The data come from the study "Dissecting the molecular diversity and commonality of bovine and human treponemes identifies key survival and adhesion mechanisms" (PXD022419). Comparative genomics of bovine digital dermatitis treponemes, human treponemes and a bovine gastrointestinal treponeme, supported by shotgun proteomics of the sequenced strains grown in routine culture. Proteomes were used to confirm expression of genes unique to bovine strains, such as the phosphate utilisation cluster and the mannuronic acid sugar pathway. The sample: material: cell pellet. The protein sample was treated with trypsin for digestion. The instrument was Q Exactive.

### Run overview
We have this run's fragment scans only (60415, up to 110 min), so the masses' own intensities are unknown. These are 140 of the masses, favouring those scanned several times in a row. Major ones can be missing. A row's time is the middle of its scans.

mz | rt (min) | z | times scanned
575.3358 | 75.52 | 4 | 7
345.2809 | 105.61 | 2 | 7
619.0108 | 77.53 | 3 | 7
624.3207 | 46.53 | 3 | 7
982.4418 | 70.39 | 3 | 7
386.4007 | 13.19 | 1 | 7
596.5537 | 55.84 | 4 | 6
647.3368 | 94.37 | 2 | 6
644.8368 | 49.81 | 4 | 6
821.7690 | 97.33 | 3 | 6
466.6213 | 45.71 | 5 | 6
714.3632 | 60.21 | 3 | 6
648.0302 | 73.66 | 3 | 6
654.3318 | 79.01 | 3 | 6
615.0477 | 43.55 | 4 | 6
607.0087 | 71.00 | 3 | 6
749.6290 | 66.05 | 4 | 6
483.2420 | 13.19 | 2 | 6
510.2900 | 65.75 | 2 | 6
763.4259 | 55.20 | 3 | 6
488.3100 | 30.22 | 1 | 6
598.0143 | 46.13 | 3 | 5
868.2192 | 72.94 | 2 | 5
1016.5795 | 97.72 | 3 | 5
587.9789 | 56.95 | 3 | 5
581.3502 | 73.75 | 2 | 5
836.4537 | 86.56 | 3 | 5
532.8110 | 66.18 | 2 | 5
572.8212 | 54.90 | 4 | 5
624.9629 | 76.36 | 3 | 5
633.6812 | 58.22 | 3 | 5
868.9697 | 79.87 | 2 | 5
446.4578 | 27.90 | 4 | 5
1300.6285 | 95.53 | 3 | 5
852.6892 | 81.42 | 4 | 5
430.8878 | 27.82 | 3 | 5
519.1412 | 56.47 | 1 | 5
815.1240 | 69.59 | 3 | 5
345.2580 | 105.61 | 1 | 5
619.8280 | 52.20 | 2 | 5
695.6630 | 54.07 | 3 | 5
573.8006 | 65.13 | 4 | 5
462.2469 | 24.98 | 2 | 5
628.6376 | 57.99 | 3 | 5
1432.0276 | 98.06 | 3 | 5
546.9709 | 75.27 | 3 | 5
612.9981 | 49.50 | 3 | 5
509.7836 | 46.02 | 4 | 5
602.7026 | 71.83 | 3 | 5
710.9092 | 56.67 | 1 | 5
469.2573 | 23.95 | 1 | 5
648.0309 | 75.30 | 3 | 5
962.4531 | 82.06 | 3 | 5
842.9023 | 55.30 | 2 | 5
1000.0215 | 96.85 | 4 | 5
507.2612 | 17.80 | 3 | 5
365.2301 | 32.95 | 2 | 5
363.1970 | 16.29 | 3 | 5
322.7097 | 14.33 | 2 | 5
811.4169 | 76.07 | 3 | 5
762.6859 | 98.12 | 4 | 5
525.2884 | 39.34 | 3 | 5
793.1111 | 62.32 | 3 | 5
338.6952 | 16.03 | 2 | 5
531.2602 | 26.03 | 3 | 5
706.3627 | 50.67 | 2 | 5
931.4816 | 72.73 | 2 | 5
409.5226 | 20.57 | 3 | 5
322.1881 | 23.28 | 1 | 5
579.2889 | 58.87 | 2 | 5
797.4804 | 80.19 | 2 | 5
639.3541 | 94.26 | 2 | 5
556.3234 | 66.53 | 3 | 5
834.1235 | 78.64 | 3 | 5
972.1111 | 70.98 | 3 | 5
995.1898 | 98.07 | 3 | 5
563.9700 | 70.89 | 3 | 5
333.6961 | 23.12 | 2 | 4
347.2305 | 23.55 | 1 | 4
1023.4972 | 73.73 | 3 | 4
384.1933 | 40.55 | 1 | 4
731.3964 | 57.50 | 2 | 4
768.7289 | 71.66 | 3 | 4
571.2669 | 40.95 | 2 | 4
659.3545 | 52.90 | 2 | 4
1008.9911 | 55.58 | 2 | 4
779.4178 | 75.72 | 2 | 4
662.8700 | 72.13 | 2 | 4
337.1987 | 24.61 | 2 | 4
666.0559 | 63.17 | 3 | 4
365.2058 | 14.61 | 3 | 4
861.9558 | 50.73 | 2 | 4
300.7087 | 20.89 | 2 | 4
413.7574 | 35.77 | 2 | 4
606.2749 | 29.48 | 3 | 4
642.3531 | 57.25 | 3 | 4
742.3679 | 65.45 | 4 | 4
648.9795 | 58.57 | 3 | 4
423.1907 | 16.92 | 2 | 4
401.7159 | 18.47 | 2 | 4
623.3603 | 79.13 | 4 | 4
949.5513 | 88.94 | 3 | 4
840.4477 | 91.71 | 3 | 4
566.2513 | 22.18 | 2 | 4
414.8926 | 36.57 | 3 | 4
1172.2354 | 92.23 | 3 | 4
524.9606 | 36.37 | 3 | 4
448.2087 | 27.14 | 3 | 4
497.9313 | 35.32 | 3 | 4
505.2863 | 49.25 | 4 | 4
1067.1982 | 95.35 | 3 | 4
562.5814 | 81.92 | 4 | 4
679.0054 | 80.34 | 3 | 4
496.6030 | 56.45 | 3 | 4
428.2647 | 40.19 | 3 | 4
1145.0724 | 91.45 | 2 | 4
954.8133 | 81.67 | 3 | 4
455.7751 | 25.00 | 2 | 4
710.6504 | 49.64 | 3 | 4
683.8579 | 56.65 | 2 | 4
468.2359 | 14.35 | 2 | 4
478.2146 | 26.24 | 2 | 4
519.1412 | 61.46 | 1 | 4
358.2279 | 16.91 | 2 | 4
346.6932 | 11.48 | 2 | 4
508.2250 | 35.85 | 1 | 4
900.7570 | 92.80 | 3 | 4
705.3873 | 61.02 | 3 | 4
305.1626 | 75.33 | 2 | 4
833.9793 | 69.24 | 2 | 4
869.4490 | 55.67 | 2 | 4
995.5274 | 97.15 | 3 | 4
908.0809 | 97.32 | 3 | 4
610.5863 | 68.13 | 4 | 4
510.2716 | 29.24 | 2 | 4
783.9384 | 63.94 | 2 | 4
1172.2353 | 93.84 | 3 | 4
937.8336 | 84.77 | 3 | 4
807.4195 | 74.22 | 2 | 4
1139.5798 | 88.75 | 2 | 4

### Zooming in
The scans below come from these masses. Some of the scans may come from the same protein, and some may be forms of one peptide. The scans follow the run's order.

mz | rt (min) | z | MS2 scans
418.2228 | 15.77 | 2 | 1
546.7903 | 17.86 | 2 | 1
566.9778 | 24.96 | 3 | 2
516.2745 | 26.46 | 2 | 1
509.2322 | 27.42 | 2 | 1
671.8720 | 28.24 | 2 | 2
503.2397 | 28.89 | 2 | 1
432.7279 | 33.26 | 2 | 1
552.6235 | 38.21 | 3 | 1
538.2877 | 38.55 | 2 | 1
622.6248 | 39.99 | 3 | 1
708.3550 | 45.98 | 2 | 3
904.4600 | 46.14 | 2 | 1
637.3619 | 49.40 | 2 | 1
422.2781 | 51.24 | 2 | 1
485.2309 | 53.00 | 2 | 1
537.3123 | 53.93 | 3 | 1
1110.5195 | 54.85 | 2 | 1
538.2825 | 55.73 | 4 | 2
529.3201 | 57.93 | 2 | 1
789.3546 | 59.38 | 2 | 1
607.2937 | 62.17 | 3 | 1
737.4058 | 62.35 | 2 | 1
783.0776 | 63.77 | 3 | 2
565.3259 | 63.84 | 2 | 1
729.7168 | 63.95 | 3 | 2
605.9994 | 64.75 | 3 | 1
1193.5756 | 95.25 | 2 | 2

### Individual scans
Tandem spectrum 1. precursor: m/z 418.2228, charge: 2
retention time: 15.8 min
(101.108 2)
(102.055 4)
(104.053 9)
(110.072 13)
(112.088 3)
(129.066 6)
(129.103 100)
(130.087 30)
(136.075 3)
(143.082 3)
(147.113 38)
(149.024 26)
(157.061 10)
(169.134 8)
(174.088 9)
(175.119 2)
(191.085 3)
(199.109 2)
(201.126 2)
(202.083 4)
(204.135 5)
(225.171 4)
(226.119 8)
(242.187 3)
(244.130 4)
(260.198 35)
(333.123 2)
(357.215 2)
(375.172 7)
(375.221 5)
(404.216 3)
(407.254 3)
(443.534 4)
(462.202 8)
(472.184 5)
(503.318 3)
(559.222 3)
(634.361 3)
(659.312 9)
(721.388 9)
Best candidate: NSMKDLK - 0.99
Source protein: ABC transporter, solute-binding protein (FUT82_03110, A0A0B7GVX3, Treponema phagedenis)
Fragment annotation:
  147.113 y1
  260.198 y2
  375.221 y3
  503.318 y4
  634.361 y5
  721.388 y6
  202.083 b2
  333.123 b3
  129.103 y1-18
  130.087 y1-17
  242.187 y2-18
  357.215 y3-18
  559.222 b5-17
  174.088 a2
  375.172 int. MKD
  462.202 int. SMKD
  101.108 imm K
  104.053 imm M

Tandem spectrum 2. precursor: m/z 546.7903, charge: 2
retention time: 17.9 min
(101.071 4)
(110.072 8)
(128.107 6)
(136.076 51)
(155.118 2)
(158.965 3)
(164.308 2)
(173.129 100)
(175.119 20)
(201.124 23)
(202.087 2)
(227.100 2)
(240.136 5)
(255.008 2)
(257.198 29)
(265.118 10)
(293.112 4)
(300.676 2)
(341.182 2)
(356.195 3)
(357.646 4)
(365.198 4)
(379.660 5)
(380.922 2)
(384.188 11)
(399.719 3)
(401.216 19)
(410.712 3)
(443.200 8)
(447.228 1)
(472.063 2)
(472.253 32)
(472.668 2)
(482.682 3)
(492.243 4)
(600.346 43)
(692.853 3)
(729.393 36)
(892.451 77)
Best candidate: TVYEKAPER - 0.99
Source protein: Putative ABC transporter substrate-binding protein (TPHV1_330010, A0A0B7GXV5, Treponema phagedenis)
Fragment annotation:
  175.119 y1
  401.216 y3
  472.253 y4
  600.346 y5
  300.676 y5^2
  729.393 y6
  365.198 y6^2
  892.451 y7
  201.124 b2
  384.188 y3-17
  356.195 y6-18^2
  173.129 a2
  265.118 int. YE-28
  293.112 int. YE
  492.243 int. YEKA
  136.076 imm Y

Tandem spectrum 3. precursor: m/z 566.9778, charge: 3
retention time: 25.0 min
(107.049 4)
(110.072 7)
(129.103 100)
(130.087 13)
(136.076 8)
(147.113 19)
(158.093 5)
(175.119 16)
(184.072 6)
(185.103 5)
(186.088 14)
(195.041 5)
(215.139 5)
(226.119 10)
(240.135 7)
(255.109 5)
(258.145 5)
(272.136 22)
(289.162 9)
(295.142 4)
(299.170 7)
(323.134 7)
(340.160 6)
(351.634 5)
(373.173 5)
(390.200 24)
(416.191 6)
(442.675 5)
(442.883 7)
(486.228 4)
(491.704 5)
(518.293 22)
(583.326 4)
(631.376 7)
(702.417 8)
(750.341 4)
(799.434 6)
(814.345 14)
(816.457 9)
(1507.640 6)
Best candidate: NNKELANVNAIKNEK - 0.98
Source protein: Putative ABC transporter substrate-binding protein (TPHV1_330010, A0A0B7GXV5, Treponema phagedenis)
Fragment annotation:
  147.113 y1
  390.200 y3
  518.293 y4
  631.376 y5
  702.417 y6
  816.457 y7
  486.228 b4
  129.103 y1-18
  130.087 y1-17
  258.145 y2-18
  373.173 y3-17
  799.434 y7-17
  340.160 b3-17
  299.170 int. LAN

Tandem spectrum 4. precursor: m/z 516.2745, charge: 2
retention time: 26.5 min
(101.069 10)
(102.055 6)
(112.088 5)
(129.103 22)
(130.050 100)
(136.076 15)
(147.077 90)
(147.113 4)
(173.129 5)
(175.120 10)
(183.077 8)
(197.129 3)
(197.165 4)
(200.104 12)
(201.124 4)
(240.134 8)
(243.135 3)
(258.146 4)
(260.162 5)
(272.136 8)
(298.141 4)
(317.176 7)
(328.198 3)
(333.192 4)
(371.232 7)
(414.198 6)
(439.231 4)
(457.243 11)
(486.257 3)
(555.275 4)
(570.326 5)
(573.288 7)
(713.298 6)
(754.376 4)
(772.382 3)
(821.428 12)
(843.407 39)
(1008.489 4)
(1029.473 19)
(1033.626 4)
Best candidate: AQKEIDSLQ - 0.99
Source protein: ABC transporter, solute-binding protein (FUT82_03110, A0A0B7GVX3, Treponema phagedenis)
Fragment annotation:
  147.077 y1
  260.162 y2
  200.104 b2
  328.198 b3
  457.243 b4
  570.326 b5
  772.382 b7
  130.050 y1-17
  243.135 y2-17
  183.077 b2-17
  439.231 b4-18
  754.376 b7-18
  173.129 int. SL-28
  201.124 int. SL
  240.134 int. KE-18
  258.146 int. KE
  371.232 int. KEI
  486.257 int. KEID
  102.055 imm E

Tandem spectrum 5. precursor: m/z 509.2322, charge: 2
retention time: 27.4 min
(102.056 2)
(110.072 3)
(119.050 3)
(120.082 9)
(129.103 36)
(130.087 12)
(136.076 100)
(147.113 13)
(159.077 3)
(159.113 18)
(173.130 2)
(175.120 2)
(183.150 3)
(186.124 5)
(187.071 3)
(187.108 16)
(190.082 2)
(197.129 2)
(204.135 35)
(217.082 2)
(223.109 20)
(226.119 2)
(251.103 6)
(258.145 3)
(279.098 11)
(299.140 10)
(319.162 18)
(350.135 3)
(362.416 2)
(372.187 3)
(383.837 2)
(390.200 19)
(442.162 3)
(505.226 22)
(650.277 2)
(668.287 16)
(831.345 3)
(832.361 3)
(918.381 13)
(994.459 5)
Best candidate: VSYYDADGK - 0.99
Source protein: ABC transporter, solute-binding protein (FUT82_03110, A0A0B7GVX3, Treponema phagedenis)
Fragment annotation:
  147.113 y1
  204.135 y2
  319.162 y3
  390.200 y4
  505.226 y5
  668.287 y6
  831.345 y7
  918.381 y8
  187.108 b2
  129.103 y1-18
  130.087 y1-17
  186.124 y2-18
  372.187 y4-18
  650.277 y6-18
  159.113 a2
  159.077 int. DA-28
  187.071 int. DA
  223.109 int. SY-28
  251.103 int. SY
  279.098 int. YD
  350.135 int. YDA
  442.162 int. YYD
  136.076 imm Y

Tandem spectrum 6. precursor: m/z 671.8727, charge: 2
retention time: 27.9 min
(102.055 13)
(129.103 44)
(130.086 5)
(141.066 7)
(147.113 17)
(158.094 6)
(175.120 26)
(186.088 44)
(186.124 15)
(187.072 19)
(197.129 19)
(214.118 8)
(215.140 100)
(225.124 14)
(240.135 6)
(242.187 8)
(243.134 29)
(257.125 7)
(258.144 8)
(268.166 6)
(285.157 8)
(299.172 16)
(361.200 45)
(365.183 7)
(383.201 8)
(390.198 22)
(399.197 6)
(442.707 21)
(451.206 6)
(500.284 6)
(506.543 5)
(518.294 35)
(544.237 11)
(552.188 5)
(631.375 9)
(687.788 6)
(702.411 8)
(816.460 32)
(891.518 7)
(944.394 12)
Relative to scan 3, this peptide measures about 356.18 Da lighter. Shared peaks include scan 3's y1, y3, y4, y5, y6 and y7.
Best candidate: ELANVNAIKNEK - 0.99
Source protein: Putative ABC transporter substrate-binding protein (TPHV1_330010, A0A0B7GXV5, Treponema phagedenis)
Fragment annotation:
  147.113 y1
  390.198 y3
  518.294 y4
  631.375 y5
  702.411 y6
  816.460 y7
  243.134 b2
  129.103 y1-18
  130.086 y1-17
  258.144 y2-18
  500.284 y4-18
  225.124 b2-18
  102.055 a1
  215.140 a2
  158.094 int. AN-28
  186.088 int. AN
  186.124 int. NV-28
  214.118 int. NV
  242.187 int. IK
  285.157 int. ANV
  299.172 int. LAN
  399.197 int. ANVN

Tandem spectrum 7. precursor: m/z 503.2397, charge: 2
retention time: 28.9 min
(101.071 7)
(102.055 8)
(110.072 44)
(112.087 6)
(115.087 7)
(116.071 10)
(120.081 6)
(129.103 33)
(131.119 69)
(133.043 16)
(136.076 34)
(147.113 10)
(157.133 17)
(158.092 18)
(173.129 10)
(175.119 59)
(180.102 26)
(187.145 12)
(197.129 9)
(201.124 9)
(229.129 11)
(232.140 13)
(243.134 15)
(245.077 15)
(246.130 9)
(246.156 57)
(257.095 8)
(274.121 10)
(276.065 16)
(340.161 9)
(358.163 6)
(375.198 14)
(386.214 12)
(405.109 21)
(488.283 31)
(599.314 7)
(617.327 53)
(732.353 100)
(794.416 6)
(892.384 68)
Best candidate: LC(cam)DEIEAR - 0.99
Source protein: Putative ABC transporter substrate-binding protein (TPHV1_330010, A0A0B7GXV5, Treponema phagedenis)
Fragment annotation:
  175.119 y1
  246.156 y2
  375.198 y3
  488.283 y4
  617.327 y5
  732.353 y6
  892.384 y7
  274.121 b2
  158.092 y1-17
  229.129 y2-17
  599.314 y5-18
  358.163 y6-17^2
  246.130 a2
  243.134 int. EI
  245.077 int. DE
  276.065 int. C(cam)D
  405.109 int. C(cam)DE
  102.055 imm E
  112.087 imm R-17
  133.043 imm C(cam)

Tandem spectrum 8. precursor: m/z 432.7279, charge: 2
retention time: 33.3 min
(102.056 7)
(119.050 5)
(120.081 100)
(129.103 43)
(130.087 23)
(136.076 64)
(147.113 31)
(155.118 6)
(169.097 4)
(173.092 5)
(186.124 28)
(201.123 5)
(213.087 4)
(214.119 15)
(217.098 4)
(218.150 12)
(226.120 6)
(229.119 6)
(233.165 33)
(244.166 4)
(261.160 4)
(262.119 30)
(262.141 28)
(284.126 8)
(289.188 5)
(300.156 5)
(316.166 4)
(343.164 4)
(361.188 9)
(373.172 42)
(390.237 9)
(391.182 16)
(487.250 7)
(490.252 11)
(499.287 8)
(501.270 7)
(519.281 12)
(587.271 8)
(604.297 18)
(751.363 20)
Best candidate: IFNVEDK - 0.99
Source protein: Putative ABC transporter substrate-binding protein (TPHV1_330010, A0A0B7GXV5, Treponema phagedenis)
Fragment annotation:
  147.113 y1
  262.141 y2
  391.182 y3
  490.252 y4
  604.297 y5
  751.363 y6
  261.160 b2
  129.103 y1-18
  130.087 y1-17
  373.172 y3-18
  587.271 y5-17
  233.165 a2
  186.124 int. NV-28
  201.123 int. VE-28
  214.119 int. NV
  229.119 int. VE
  262.119 int. FN
  343.164 int. NVE
  361.188 int. FNV
  102.056 imm E
  120.081 imm F
Probably co-isolated: KAVEAYIETAAK, 3+, precursor 431.91. Ions: y2 218.150, y3 289.188, y4 390.237, b5 499.287, y5 519.281

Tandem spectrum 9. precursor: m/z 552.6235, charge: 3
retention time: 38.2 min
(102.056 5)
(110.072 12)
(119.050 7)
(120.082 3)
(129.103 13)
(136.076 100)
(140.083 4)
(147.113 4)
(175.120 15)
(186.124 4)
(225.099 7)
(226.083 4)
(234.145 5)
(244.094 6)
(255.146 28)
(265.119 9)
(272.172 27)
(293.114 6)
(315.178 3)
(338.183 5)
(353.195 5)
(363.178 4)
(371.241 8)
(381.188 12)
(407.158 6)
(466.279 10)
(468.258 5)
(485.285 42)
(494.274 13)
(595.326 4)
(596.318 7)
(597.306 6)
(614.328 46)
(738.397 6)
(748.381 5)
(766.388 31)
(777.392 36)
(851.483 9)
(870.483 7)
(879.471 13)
Best candidate: GVSHITGGGLYENVPR - 0.99
Source protein: Phosphoribosylformylglycinamidine cyclo-ligase (purM, A0A0B7GSA3, Treponema phagedenis)
Fragment annotation:
  175.120 y1
  272.172 y2
  371.241 y3
  186.124 y3^2
  485.285 y4
  614.328 y5
  777.392 y6
  381.188 b4
  494.274 b5
  595.326 b6
  766.388 b9
  879.471 b10
  255.146 y2-17
  468.258 y4-17
  596.318 y5-18
  597.306 y5-17
  363.178 b4-18
  748.381 b9-18
  129.103 a2
  353.195 a4
  466.279 a5
  738.397 a9
  225.099 int. SH
  226.083 int. EN-18
  244.094 int. EN
  265.119 int. YE-28
  293.114 int. YE
  338.183 int. SHI
  407.158 int. YEN
  102.056 imm E
  110.072 imm H
  136.076 imm Y

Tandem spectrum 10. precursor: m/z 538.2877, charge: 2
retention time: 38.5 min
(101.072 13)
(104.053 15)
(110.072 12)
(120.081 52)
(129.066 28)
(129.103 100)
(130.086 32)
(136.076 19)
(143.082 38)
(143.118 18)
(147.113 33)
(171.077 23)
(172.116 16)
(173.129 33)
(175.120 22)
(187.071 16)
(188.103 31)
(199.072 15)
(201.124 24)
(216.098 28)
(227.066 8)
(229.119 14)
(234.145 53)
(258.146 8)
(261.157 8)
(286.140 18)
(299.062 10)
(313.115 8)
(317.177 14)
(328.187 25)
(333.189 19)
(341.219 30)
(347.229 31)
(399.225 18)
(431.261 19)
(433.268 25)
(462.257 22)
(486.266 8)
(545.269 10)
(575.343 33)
Best candidate: NTDAVLDISK - 0.99
Source protein: Phosphoribosylformylglycinamidine cyclo-ligase (purM, A0A0B7GSA3, Treponema phagedenis)
Fragment annotation:
  147.113 y1
  234.145 y2
  347.229 y3
  462.257 y4
  575.343 y5
  216.098 b2
  129.103 y1-18
  130.086 y1-17
  199.072 b2-17
  313.115 b3-18
  188.103 a2
  286.140 int. DAV
  328.187 int. VLD
  399.225 int. DAVL

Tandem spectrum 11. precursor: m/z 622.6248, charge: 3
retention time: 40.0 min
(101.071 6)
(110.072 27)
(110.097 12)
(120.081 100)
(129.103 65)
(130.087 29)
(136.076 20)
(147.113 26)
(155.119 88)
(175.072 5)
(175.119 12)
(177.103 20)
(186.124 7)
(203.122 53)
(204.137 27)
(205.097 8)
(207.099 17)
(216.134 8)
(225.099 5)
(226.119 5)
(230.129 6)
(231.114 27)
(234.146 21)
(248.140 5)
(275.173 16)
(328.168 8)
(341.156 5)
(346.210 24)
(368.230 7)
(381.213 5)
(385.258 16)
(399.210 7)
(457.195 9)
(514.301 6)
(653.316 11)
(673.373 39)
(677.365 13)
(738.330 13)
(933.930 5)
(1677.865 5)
Best candidate: VMGFDNGDDNKPMVAAGK - 0.90
Source protein: Putative ABC transporter substrate-binding protein (TPHV1_330010, A0A0B7GXV5, Treponema phagedenis)
Fragment annotation:
  147.113 y1
  204.137 y2
  275.173 y3
  346.210 y4
  673.373 y7
  231.114 b2
  129.103 y1-18
  130.087 y1-17
  186.124 y2-18
  203.122 a2
  177.103 int. GF-28
  205.097 int. GF
  328.168 int. PMV
  399.210 int. PMVA
  120.081 imm F

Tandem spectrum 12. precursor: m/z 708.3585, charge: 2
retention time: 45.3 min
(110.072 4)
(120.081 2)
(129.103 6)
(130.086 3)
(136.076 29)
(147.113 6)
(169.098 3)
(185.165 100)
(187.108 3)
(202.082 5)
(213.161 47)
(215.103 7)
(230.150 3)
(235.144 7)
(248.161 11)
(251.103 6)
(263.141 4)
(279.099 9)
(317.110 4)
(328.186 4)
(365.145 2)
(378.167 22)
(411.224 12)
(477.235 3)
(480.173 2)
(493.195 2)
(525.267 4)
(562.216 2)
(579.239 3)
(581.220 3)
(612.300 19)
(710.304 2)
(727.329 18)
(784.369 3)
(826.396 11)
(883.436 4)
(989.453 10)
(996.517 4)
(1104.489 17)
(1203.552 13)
Best candidate: VIVDYVDSNYTK - 0.99
Source protein: ABC transporter, solute-binding protein (FUT82_03110, A0A0B7GVX3, Treponema phagedenis)
Fragment annotation:
  147.113 y1
  248.161 y2
  411.224 y3
  525.267 y4
  612.300 y5
  727.329 y6
  826.396 y7
  989.453 y8
  1104.489 y9
  1203.552 y10
  213.161 b2
  129.103 y1-18
  130.086 y1-17
  230.150 y2-18
  710.304 y6-17
  185.165 a2
  187.108 int. VD-28
  202.082 int. SN
  215.103 int. VD
  235.144 int. YV-28
  251.103 int. DY-28
  263.141 int. YV
  279.099 int. DY
  317.110 int. DSN
  328.186 int. IVD
  365.145 int. SNY
  378.167 int. VDY
  477.235 int. VDYV
  480.173 int. DSNY
  493.195 int. DYVD
  136.076 imm Y

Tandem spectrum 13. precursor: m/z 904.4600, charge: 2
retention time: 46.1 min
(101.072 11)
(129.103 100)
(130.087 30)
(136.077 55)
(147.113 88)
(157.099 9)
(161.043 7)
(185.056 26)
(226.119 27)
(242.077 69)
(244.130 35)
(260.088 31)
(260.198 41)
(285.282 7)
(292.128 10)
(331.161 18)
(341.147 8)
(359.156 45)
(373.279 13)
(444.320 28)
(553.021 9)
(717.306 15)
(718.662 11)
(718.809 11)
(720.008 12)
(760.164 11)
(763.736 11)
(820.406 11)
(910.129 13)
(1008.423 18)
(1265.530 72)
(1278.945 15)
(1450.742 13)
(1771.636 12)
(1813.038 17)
Best candidate: DSGVDKDAGYQEVALIK - 0.99
Source protein: Phosphoribosylformylglycinamidine cyclo-ligase (purM, A0A0B7GSA3, Treponema phagedenis)
Fragment annotation:
  147.113 y1
  260.198 y2
  373.279 y3
  444.320 y4
  260.088 b3
  359.156 b4
  717.306 b7
  1008.423 b10
  1265.530 b12
  129.103 y1-18
  130.087 y1-17
  185.056 b2-18
  242.077 b3-18
  341.147 b4-18
  331.161 a4
  157.099 int. GV
  244.130 int. DK
  292.128 int. YQ
  101.072 imm Q
  136.077 imm Y

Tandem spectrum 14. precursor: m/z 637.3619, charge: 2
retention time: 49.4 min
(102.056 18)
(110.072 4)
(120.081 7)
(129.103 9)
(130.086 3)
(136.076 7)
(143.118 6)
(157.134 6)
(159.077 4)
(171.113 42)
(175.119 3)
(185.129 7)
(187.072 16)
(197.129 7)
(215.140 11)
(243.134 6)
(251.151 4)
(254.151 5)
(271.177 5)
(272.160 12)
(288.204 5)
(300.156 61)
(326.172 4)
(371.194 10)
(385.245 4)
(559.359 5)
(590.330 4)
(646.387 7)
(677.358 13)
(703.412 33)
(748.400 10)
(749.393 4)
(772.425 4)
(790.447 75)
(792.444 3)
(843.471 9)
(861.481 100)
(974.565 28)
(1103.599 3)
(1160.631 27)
Best candidate: IGEIASGSGTIRL - 0.99
Source protein: Phosphoribosylformylglycinamidine cyclo-ligase (purM, A0A0B7GSA3, Treponema phagedenis)
Fragment annotation:
  288.204 y2
  559.359 y5
  646.387 y6
  703.412 y7
  790.447 y8
  861.481 y9
  974.565 y10
  1103.599 y11
  1160.631 y12
  171.113 b2
  300.156 b3
  271.177 y2-17
  843.471 y9-18
  143.118 a2
  272.160 a3
  157.134 int. IA-28
  159.077 int. AS
  185.129 int. IA
  187.072 int. GE
  197.129 int. TI-18
  215.140 int. TI
  243.134 int. EI
  371.194 int. GEIA
  102.056 imm E

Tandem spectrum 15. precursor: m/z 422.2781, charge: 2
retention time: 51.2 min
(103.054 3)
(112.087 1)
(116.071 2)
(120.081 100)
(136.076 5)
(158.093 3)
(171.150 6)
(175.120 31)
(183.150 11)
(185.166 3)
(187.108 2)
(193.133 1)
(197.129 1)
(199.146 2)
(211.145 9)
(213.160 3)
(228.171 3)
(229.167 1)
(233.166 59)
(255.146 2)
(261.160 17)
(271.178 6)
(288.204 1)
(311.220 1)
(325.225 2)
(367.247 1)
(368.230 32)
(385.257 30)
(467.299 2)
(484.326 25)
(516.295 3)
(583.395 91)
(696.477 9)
Best candidate: FIVVPLR - 0.99
Source protein: Putative ABC transporter substrate-binding protein (TPHV1_330010, A0A0B7GXV5, Treponema phagedenis)
Fragment annotation:
  175.120 y1
  288.204 y2
  385.257 y3
  484.326 y4
  583.395 y5
  696.477 y6
  261.160 b2
  158.093 y1-17
  271.178 y2-17
  367.247 y3-18
  368.230 y3-17
  467.299 y4-17
  233.166 a2
  171.150 int. VV-28
  183.150 int. PL-28
  185.166 int. IV-28
  197.129 int. VP
  199.146 int. VV
  211.145 int. PL
  213.160 int. IV
  112.087 imm R-17
  120.081 imm F

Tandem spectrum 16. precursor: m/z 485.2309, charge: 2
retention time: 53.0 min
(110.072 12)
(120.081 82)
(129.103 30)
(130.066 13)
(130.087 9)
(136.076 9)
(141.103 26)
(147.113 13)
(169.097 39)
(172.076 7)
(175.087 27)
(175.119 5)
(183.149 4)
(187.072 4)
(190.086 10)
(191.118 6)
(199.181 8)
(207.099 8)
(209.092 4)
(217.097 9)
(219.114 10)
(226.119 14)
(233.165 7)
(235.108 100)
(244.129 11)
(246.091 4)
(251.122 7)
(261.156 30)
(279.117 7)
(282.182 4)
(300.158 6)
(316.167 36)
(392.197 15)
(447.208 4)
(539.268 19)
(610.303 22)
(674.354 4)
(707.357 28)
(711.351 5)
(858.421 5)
Best candidate: DFPAFMNK - 0.99
Source protein: ABC transporter, solute-binding protein (FUT82_03110, A0A0B7GVX3, Treponema phagedenis)
Fragment annotation:
  147.113 y1
  261.156 y2
  392.197 y3
  539.268 y4
  610.303 y5
  707.357 y6
  129.103 y1-18
  130.087 y1-17
  244.129 y2-17
  235.108 a2
  141.103 int. PA-28
  169.097 int. PA
  191.118 int. AF-28
  219.114 int. AF
  246.091 int. MN
  251.122 int. FM-28
  279.117 int. FM
  316.167 int. FPA
  447.208 int. PAFM
  120.081 imm F

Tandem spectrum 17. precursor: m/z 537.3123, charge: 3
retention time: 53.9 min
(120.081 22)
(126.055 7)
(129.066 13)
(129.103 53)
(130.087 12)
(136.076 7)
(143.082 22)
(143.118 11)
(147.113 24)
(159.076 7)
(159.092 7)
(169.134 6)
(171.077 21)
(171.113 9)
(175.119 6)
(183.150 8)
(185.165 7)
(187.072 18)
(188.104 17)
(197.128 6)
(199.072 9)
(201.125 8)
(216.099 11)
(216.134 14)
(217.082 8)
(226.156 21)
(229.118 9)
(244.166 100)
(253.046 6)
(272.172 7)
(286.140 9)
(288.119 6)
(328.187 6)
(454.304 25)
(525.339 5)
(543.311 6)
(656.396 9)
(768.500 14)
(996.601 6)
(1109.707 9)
Relative to scan 10, this peptide measures about 534.35 Da heavier. The peaks in common include that scan's b2 and y1. Shifted by that mass: that scan's y2 to 768.500 (y7 here).
Best candidate: NTDAVLDISKVPIPK - 0.99
Source protein: Phosphoribosylformylglycinamidine cyclo-ligase (purM, A0A0B7GSA3, Treponema phagedenis)
Fragment annotation:
  147.113 y1
  244.166 y2
  454.304 y4
  768.500 y7
  216.099 b2
  129.103 y1-18
  130.087 y1-17
  226.156 y2-18
  199.072 b2-17
  188.104 a2
  286.140 int. DAV
  288.119 int. TDA
  328.187 int. VLD

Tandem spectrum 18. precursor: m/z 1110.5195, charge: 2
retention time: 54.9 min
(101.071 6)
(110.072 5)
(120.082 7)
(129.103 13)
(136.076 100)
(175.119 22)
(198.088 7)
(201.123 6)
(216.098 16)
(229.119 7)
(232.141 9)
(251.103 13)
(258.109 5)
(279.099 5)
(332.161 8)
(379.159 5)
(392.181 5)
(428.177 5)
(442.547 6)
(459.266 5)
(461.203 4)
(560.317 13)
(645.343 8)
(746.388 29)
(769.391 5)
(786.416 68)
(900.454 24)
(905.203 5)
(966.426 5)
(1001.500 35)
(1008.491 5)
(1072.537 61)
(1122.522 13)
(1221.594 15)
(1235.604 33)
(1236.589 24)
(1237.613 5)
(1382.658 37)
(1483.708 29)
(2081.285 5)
Best candidate: VSYYDADGKVNFDTPEMLR - 0.90
Source protein: ABC transporter, solute-binding protein (FUT82_03110, A0A0B7GVX3, Treponema phagedenis)
Fragment annotation:
  175.119 y1
  645.343 y5
  746.388 y6
  1008.491 y8
  1122.522 y9
  1221.594 y10
  332.161 b3-18
  461.203 int. FDTP
  120.082 imm F
  136.076 imm Y
Probably co-isolated: LDYSQETFYATNPETNIGR, 2+, precursor 1110.02. Ions: b2 229.119, y2 232.141, b3 392.181, y4 459.266, y5 560.317, y7 786.416, y8 900.454, y9 1001.500, y10 1072.537, y11 1235.604

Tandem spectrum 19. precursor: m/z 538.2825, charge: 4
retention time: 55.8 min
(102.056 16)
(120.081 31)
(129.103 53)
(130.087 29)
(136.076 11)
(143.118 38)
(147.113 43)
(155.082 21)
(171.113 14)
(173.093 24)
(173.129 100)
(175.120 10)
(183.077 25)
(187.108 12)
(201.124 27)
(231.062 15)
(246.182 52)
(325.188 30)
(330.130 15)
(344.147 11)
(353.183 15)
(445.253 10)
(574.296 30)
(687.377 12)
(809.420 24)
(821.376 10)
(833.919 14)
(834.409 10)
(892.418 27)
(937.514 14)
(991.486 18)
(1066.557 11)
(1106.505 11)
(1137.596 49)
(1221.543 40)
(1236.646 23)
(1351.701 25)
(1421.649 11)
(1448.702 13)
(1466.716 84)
Best candidate: EAGLLSIDDVAEKYREDVK - 0.99
Source protein: Putative ABC transporter substrate-binding protein (TPHV1_330010, A0A0B7GXV5, Treponema phagedenis)
Fragment annotation:
  147.113 y1
  246.182 y2
  809.420 y6
  937.514 y7
  1066.557 y8
  1137.596 y9
  1351.701 y11
  1466.716 y12
  833.919 y14^2
  129.103 y1-18
  130.087 y1-17
  1448.702 y12-18
  183.077 b2-18
  353.183 b4-18
  102.056 a1
  173.093 a2
  143.118 int. GL-28
  171.113 int. GL
  173.129 int. LS-28
  201.124 int. LS
  231.062 int. DD
  330.130 int. DDV
  344.147 int. IDD
  136.076 imm Y

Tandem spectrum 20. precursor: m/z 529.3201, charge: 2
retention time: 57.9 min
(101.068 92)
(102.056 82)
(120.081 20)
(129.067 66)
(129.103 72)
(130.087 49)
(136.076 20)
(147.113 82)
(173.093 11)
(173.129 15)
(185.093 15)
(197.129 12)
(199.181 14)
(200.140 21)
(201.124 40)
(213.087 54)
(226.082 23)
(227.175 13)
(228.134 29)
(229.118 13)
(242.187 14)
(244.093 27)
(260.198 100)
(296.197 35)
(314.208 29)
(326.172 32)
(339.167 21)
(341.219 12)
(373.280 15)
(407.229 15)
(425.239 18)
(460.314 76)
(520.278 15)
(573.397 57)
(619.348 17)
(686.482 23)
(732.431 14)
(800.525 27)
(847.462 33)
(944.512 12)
Best candidate: GAENLISILK - 0.99
Source protein: Putative ABC transporter substrate-binding protein (TPHV1_330010, A0A0B7GXV5, Treponema phagedenis)
Fragment annotation:
  147.113 y1
  260.198 y2
  373.280 y3
  460.314 y4
  573.397 y5
  686.482 y6
  800.525 y7
  129.067 b2
  129.103 y1-18
  130.087 y1-17
  242.187 y2-18
  296.197 int. LIS-18
  314.208 int. LIS
  341.219 int. NLI
  102.056 imm E
Probably co-isolated: IPDIVMELK, 2+, precursor 529.30. Ions: b3 326.172, y4 520.278, y5 619.348, y6 732.431, y7 847.462, y8 944.512

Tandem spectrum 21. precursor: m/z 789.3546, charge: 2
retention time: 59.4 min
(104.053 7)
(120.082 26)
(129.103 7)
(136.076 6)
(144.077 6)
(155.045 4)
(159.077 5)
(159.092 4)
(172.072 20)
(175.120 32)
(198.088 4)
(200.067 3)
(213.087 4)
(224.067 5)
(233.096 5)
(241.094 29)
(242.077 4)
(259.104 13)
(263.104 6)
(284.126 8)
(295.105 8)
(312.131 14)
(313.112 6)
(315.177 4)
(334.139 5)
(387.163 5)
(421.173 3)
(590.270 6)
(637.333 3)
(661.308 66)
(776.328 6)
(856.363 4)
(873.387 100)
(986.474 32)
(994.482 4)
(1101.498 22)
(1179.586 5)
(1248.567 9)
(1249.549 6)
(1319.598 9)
Best candidate: NGSAFDIPDAWNDR - 0.99
Source protein: ABC transporter, solute-binding protein (FUT82_03110, A0A0B7GVX3, Treponema phagedenis)
Fragment annotation:
  175.120 y1
  590.270 y4
  661.308 y5
  776.328 y6
  873.387 y7
  986.474 y8
  1101.498 y9
  1248.567 y10
  1319.598 y11
  172.072 b2
  259.104 b3
  387.163 y3-17
  856.363 y7-17
  155.045 b2-17
  241.094 b3-18
  242.077 b3-17
  312.131 b4-18
  313.112 b4-17
  144.077 a2
  159.077 int. SA
  213.087 int. PD
  263.104 int. FD
  284.126 int. PDA
  334.139 int. AFD
  421.173 int. SAFD
  120.082 imm F
  159.092 imm W

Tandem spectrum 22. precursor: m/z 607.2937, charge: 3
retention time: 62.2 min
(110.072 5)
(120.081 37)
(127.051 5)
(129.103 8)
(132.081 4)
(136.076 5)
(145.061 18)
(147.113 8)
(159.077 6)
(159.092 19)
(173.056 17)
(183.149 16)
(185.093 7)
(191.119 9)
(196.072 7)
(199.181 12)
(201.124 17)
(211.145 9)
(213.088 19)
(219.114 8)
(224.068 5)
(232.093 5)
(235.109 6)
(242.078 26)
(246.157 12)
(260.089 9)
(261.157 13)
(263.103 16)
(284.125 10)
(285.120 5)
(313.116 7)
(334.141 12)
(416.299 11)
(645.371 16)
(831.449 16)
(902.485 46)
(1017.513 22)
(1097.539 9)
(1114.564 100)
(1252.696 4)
Best candidate: N(deam)GSAFDIPDAWNDRIK - 0.98
Source protein: ABC transporter, solute-binding protein (FUT82_03110, A0A0B7GVX3, Treponema phagedenis)
Fragment annotation:
  147.113 y1
  416.299 y3
  645.371 y5
  831.449 y6
  902.485 y7
  1017.513 y8
  1114.564 y9
  173.056 b2
  260.089 b3
  129.103 y1-18
  1097.539 y9-17
  242.078 b3-18
  313.116 b4-18
  145.061 a2
  232.093 a3
  159.077 int. SA
  183.149 int. IP-28
  185.093 int. PD-28
  191.119 int. AF-28
  211.145 int. IP
  213.088 int. PD
  219.114 int. AF
  235.109 int. FD-28
  263.103 int. FD
  284.125 int. PDA
  334.141 int. AFD
  120.081 imm F
  159.092 imm W

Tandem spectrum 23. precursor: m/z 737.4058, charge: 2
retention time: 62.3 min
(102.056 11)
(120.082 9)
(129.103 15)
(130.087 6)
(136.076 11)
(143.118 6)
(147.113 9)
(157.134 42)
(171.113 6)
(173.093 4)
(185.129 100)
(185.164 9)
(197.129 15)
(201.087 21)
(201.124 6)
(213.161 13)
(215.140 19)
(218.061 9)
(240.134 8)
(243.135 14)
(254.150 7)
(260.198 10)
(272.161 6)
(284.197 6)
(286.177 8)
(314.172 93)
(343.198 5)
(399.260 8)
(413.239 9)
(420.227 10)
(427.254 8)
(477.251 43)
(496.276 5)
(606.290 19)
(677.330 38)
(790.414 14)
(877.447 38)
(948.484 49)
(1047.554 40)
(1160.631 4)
Best candidate: LAEIVASIAEGC(cam)LK - 0.99
Source protein: Phosphoribosylformylglycinamidine cyclo-ligase (purM, A0A0B7GSA3, Treponema phagedenis)
Fragment annotation:
  147.113 y1
  260.198 y2
  420.227 y3
  477.251 y4
  606.290 y5
  677.330 y6
  790.414 y7
  877.447 y8
  948.484 y9
  1047.554 y10
  1160.631 y11
  185.129 b2
  314.172 b3
  427.254 b4
  129.103 y1-18
  130.087 y1-17
  157.134 a2
  286.177 a3
  399.260 a4
  143.118 int. VA-28
  171.113 int. VA
  173.093 int. AE-28
  185.164 int. IV-28
  201.087 int. AE
  201.124 int. SI
  213.161 int. IV
  215.140 int. EI-28
  218.061 int. GC(cam)
  243.135 int. EI
  254.150 int. ASI-18
  272.161 int. ASI
  284.197 int. IVA
  343.198 int. ASIA
  413.239 int. AEIV
  102.056 imm E

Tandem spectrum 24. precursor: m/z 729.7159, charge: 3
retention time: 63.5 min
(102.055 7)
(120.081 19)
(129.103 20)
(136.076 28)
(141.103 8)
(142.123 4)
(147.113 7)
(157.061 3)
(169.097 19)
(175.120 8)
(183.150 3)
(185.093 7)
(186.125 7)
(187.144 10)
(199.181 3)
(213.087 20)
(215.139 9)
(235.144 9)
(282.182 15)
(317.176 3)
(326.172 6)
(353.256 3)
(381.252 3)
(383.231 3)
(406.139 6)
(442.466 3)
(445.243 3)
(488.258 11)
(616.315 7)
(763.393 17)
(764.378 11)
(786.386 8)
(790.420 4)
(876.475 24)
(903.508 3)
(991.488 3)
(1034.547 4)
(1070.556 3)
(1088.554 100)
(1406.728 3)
Best candidate: LTPALVSGM(ox)NVPDIFQAQNR - 0.90
Source protein: ABC transporter, solute-binding protein (FUT82_03110, A0A0B7GVX3, Treponema phagedenis)
Fragment annotation:
  175.120 y1
  488.258 y4
  616.315 y5
  763.393 y6
  876.475 y7
  991.488 y8
  1088.554 y9
  215.139 b2
  383.231 b4
  1070.556 y9-18
  1406.728 b14-18
  187.144 a2
  141.103 int. PA-28
  169.097 int. PA
  185.093 int. PD-28
  213.087 int. PD
  282.182 int. PAL
  326.172 int. PDI
  381.252 int. PALV
  406.139 int. SGM(ox)N
  120.081 imm F

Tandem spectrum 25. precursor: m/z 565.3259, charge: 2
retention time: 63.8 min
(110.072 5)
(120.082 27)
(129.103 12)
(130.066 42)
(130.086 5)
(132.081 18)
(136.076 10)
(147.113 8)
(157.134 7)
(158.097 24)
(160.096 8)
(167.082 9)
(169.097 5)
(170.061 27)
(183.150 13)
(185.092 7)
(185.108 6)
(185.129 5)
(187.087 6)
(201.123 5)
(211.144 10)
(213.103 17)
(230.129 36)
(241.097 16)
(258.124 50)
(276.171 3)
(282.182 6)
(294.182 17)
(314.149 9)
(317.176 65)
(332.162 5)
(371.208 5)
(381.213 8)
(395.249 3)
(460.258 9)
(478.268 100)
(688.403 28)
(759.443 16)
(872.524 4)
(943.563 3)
Best candidate: WAIAPLPSFK - 0.99
Source protein: ABC transporter, solute-binding protein (FUT82_03110, A0A0B7GVX3, Treponema phagedenis)
Fragment annotation:
  147.113 y1
  294.182 y2
  381.213 y3
  478.268 y4
  688.403 y6
  759.443 y7
  872.524 y8
  943.563 y9
  258.124 b2
  371.208 b3
  129.103 y1-18
  130.086 y1-17
  276.171 y2-18
  460.258 y4-18
  230.129 a2
  157.134 int. AI-28
  167.082 int. PS-18
  169.097 int. AP
  183.150 int. PL-28
  185.092 int. PS
  185.129 int. AI
  211.144 int. PL
  282.182 int. IAP
  314.149 int. PSF-18
  332.162 int. PSF
  120.082 imm F

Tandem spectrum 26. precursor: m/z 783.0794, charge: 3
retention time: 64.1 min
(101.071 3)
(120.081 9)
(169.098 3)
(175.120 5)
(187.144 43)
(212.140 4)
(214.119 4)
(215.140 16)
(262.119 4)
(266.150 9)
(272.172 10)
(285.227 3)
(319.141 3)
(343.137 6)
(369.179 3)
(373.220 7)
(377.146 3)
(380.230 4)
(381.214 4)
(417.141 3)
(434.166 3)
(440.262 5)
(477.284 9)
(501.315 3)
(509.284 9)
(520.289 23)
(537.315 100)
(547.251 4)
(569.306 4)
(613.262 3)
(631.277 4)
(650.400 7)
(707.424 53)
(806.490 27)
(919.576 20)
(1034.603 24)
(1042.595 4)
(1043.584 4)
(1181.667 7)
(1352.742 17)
Best candidate: VNSFNEELGTTLGEELLKPTR - 0.90
Source protein: Phosphoribosylformylglycinamidine cyclo-ligase (purM, A0A0B7GSA3, Treponema phagedenis)
Fragment annotation:
  175.120 y1
  373.220 y3
  501.315 y4
  1042.595 y9
  214.119 b2
  120.081 imm F
Probably co-isolated: TLGNFDLVGIPPAPR, 2+, precursor 783.94. Ions: b2 215.140, y2 272.172, y4 440.262, y5 537.315, y6 650.400, y7 707.424, y8 806.490, y9 919.576, y10 1034.603, y11 1181.667, y13 1352.742

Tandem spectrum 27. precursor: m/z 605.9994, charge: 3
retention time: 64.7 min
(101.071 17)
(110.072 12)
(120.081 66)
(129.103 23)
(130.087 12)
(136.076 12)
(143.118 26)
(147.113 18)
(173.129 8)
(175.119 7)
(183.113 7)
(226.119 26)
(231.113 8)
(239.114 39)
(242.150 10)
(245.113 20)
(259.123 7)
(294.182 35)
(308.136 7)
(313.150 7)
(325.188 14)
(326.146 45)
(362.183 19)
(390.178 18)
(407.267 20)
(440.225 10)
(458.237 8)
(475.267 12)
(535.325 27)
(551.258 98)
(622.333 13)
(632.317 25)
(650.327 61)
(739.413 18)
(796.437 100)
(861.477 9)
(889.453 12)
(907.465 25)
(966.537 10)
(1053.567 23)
Best candidate: THSPQVLSGIGGFGALFK - 0.99
Source protein: Phosphoribosylformylglycinamidine cyclo-ligase (purM, A0A0B7GSA3, Treponema phagedenis)
Fragment annotation:
  147.113 y1
  294.182 y2
  407.267 y3
  535.325 y5
  739.413 y7
  796.437 y8
  966.537 y10
  1053.567 y11
  239.114 b2
  326.146 b3
  551.258 b5
  650.327 b6
  907.465 b9
  129.103 y1-18
  130.087 y1-17
  475.267 y10-17^2
  308.136 b3-18
  632.317 b6-18
  889.453 b9-18
  622.333 a6
  226.119 int. PQ
  242.150 int. GAL
  313.150 int. SPQ
  325.188 int. PQV
  101.071 imm Q
  110.072 imm H
  120.081 imm F

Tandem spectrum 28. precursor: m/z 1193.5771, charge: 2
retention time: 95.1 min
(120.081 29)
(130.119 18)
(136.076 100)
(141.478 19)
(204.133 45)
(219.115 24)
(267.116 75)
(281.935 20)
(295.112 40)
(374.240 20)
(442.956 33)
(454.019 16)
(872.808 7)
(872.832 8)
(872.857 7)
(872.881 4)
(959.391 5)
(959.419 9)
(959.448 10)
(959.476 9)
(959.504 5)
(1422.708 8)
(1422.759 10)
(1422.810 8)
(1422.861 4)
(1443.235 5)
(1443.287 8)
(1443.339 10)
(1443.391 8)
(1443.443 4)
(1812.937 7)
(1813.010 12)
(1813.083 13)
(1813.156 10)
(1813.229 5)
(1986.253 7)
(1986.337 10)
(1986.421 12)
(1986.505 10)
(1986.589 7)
Best candidate: no confident match

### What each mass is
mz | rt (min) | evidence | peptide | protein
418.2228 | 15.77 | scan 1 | NSMKDLK | ABC transporter, solute-binding protein (A0A0B7GVX3)
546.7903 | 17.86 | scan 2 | TVYEKAPER | Putative ABC transporter substrate-binding protein (A0A0B7GXV5)
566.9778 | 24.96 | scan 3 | NNKELANVNAIKNEK | Putative ABC transporter substrate-binding protein (A0A0B7GXV5)
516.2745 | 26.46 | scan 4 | AQKEIDSLQ | ABC transporter, solute-binding protein (A0A0B7GVX3)
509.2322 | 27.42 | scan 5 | VSYYDADGK | ABC transporter, solute-binding protein (A0A0B7GVX3)
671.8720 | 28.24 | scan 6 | ELANVNAIKNEK | Putative ABC transporter substrate-binding protein (A0A0B7GXV5)
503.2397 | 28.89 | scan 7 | LC(cam)DEIEAR | Putative ABC transporter substrate-binding protein (A0A0B7GXV5)
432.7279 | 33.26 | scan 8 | IFNVEDK | Putative ABC transporter substrate-binding protein (A0A0B7GXV5)
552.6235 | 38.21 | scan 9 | GVSHITGGGLYENVPR | purM
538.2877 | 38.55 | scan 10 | NTDAVLDISK | purM
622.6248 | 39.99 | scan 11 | VMGFDNGDDNKPMVAAGK | Putative ABC transporter substrate-binding protein (A0A0B7GXV5)
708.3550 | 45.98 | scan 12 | VIVDYVDSNYTK | ABC transporter, solute-binding protein (A0A0B7GVX3)
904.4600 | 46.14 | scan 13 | DSGVDKDAGYQEVALIK | purM
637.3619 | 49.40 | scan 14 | IGEIASGSGTIRL | purM
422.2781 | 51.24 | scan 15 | FIVVPLR | Putative ABC transporter substrate-binding protein (A0A0B7GXV5)
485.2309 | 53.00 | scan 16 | DFPAFMNK | ABC transporter, solute-binding protein (A0A0B7GVX3)
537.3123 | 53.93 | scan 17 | NTDAVLDISKVPIPK | purM
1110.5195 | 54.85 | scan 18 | VSYYDADGKVNFDTPEMLR | ABC transporter, solute-binding protein (A0A0B7GVX3)
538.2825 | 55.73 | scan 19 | EAGLLSIDDVAEKYREDVK | Putative ABC transporter substrate-binding protein (A0A0B7GXV5)
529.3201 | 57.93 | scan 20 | GAENLISILK | Putative ABC transporter substrate-binding protein (A0A0B7GXV5)
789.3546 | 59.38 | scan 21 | NGSAFDIPDAWNDR | ABC transporter, solute-binding protein (A0A0B7GVX3)
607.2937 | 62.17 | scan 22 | N(deam)GSAFDIPDAWNDRIK | ABC transporter, solute-binding protein (A0A0B7GVX3)
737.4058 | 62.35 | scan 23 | LAEIVASIAEGC(cam)LK | purM
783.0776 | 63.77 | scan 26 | VNSFNEELGTTLGEELLKPTR | purM
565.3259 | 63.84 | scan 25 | WAIAPLPSFK | ABC transporter, solute-binding protein (A0A0B7GVX3)
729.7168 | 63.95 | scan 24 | LTPALVSGM(ox)NVPDIFQAQNR | ABC transporter, solute-binding protein (A0A0B7GVX3)
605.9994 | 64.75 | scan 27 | THSPQVLSGIGGFGALFK | purM
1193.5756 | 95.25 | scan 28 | not assigned | -

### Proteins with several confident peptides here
- Scans 1, 4, 5, 12, 16, 18, 21, 22, 24 and 25: 10 peptides of ABC transporter, solute-binding protein (FUT82_03110, A0A0B7GVX3, Treponema phagedenis). These scans cover residues 69-108, 215-233, 244-259, 281-287, 290-299 and 421-429 of its 429 residues.
- Scans 2, 3, 6, 7, 8, 11, 15, 19 and 20: 9 peptides of Putative ABC transporter substrate-binding protein (TPHV1_330010, A0A0B7GXV5, Treponema phagedenis). These scans cover residues 72-80, 106-124, 203-209, 213-220, 236-253 and 302-333 of its 354 residues.
- Scans 9, 10, 13, 14, 17, 23, 26 and 27: 8 peptides of Phosphoribosylformylglycinamidine cyclo-ligase (purM, A0A0B7GSA3, Treponema phagedenis). These scans cover residues 7-23, 29-46, 116-129, 206-226, 243-258, 263-277 and 329-341 of its 341 residues.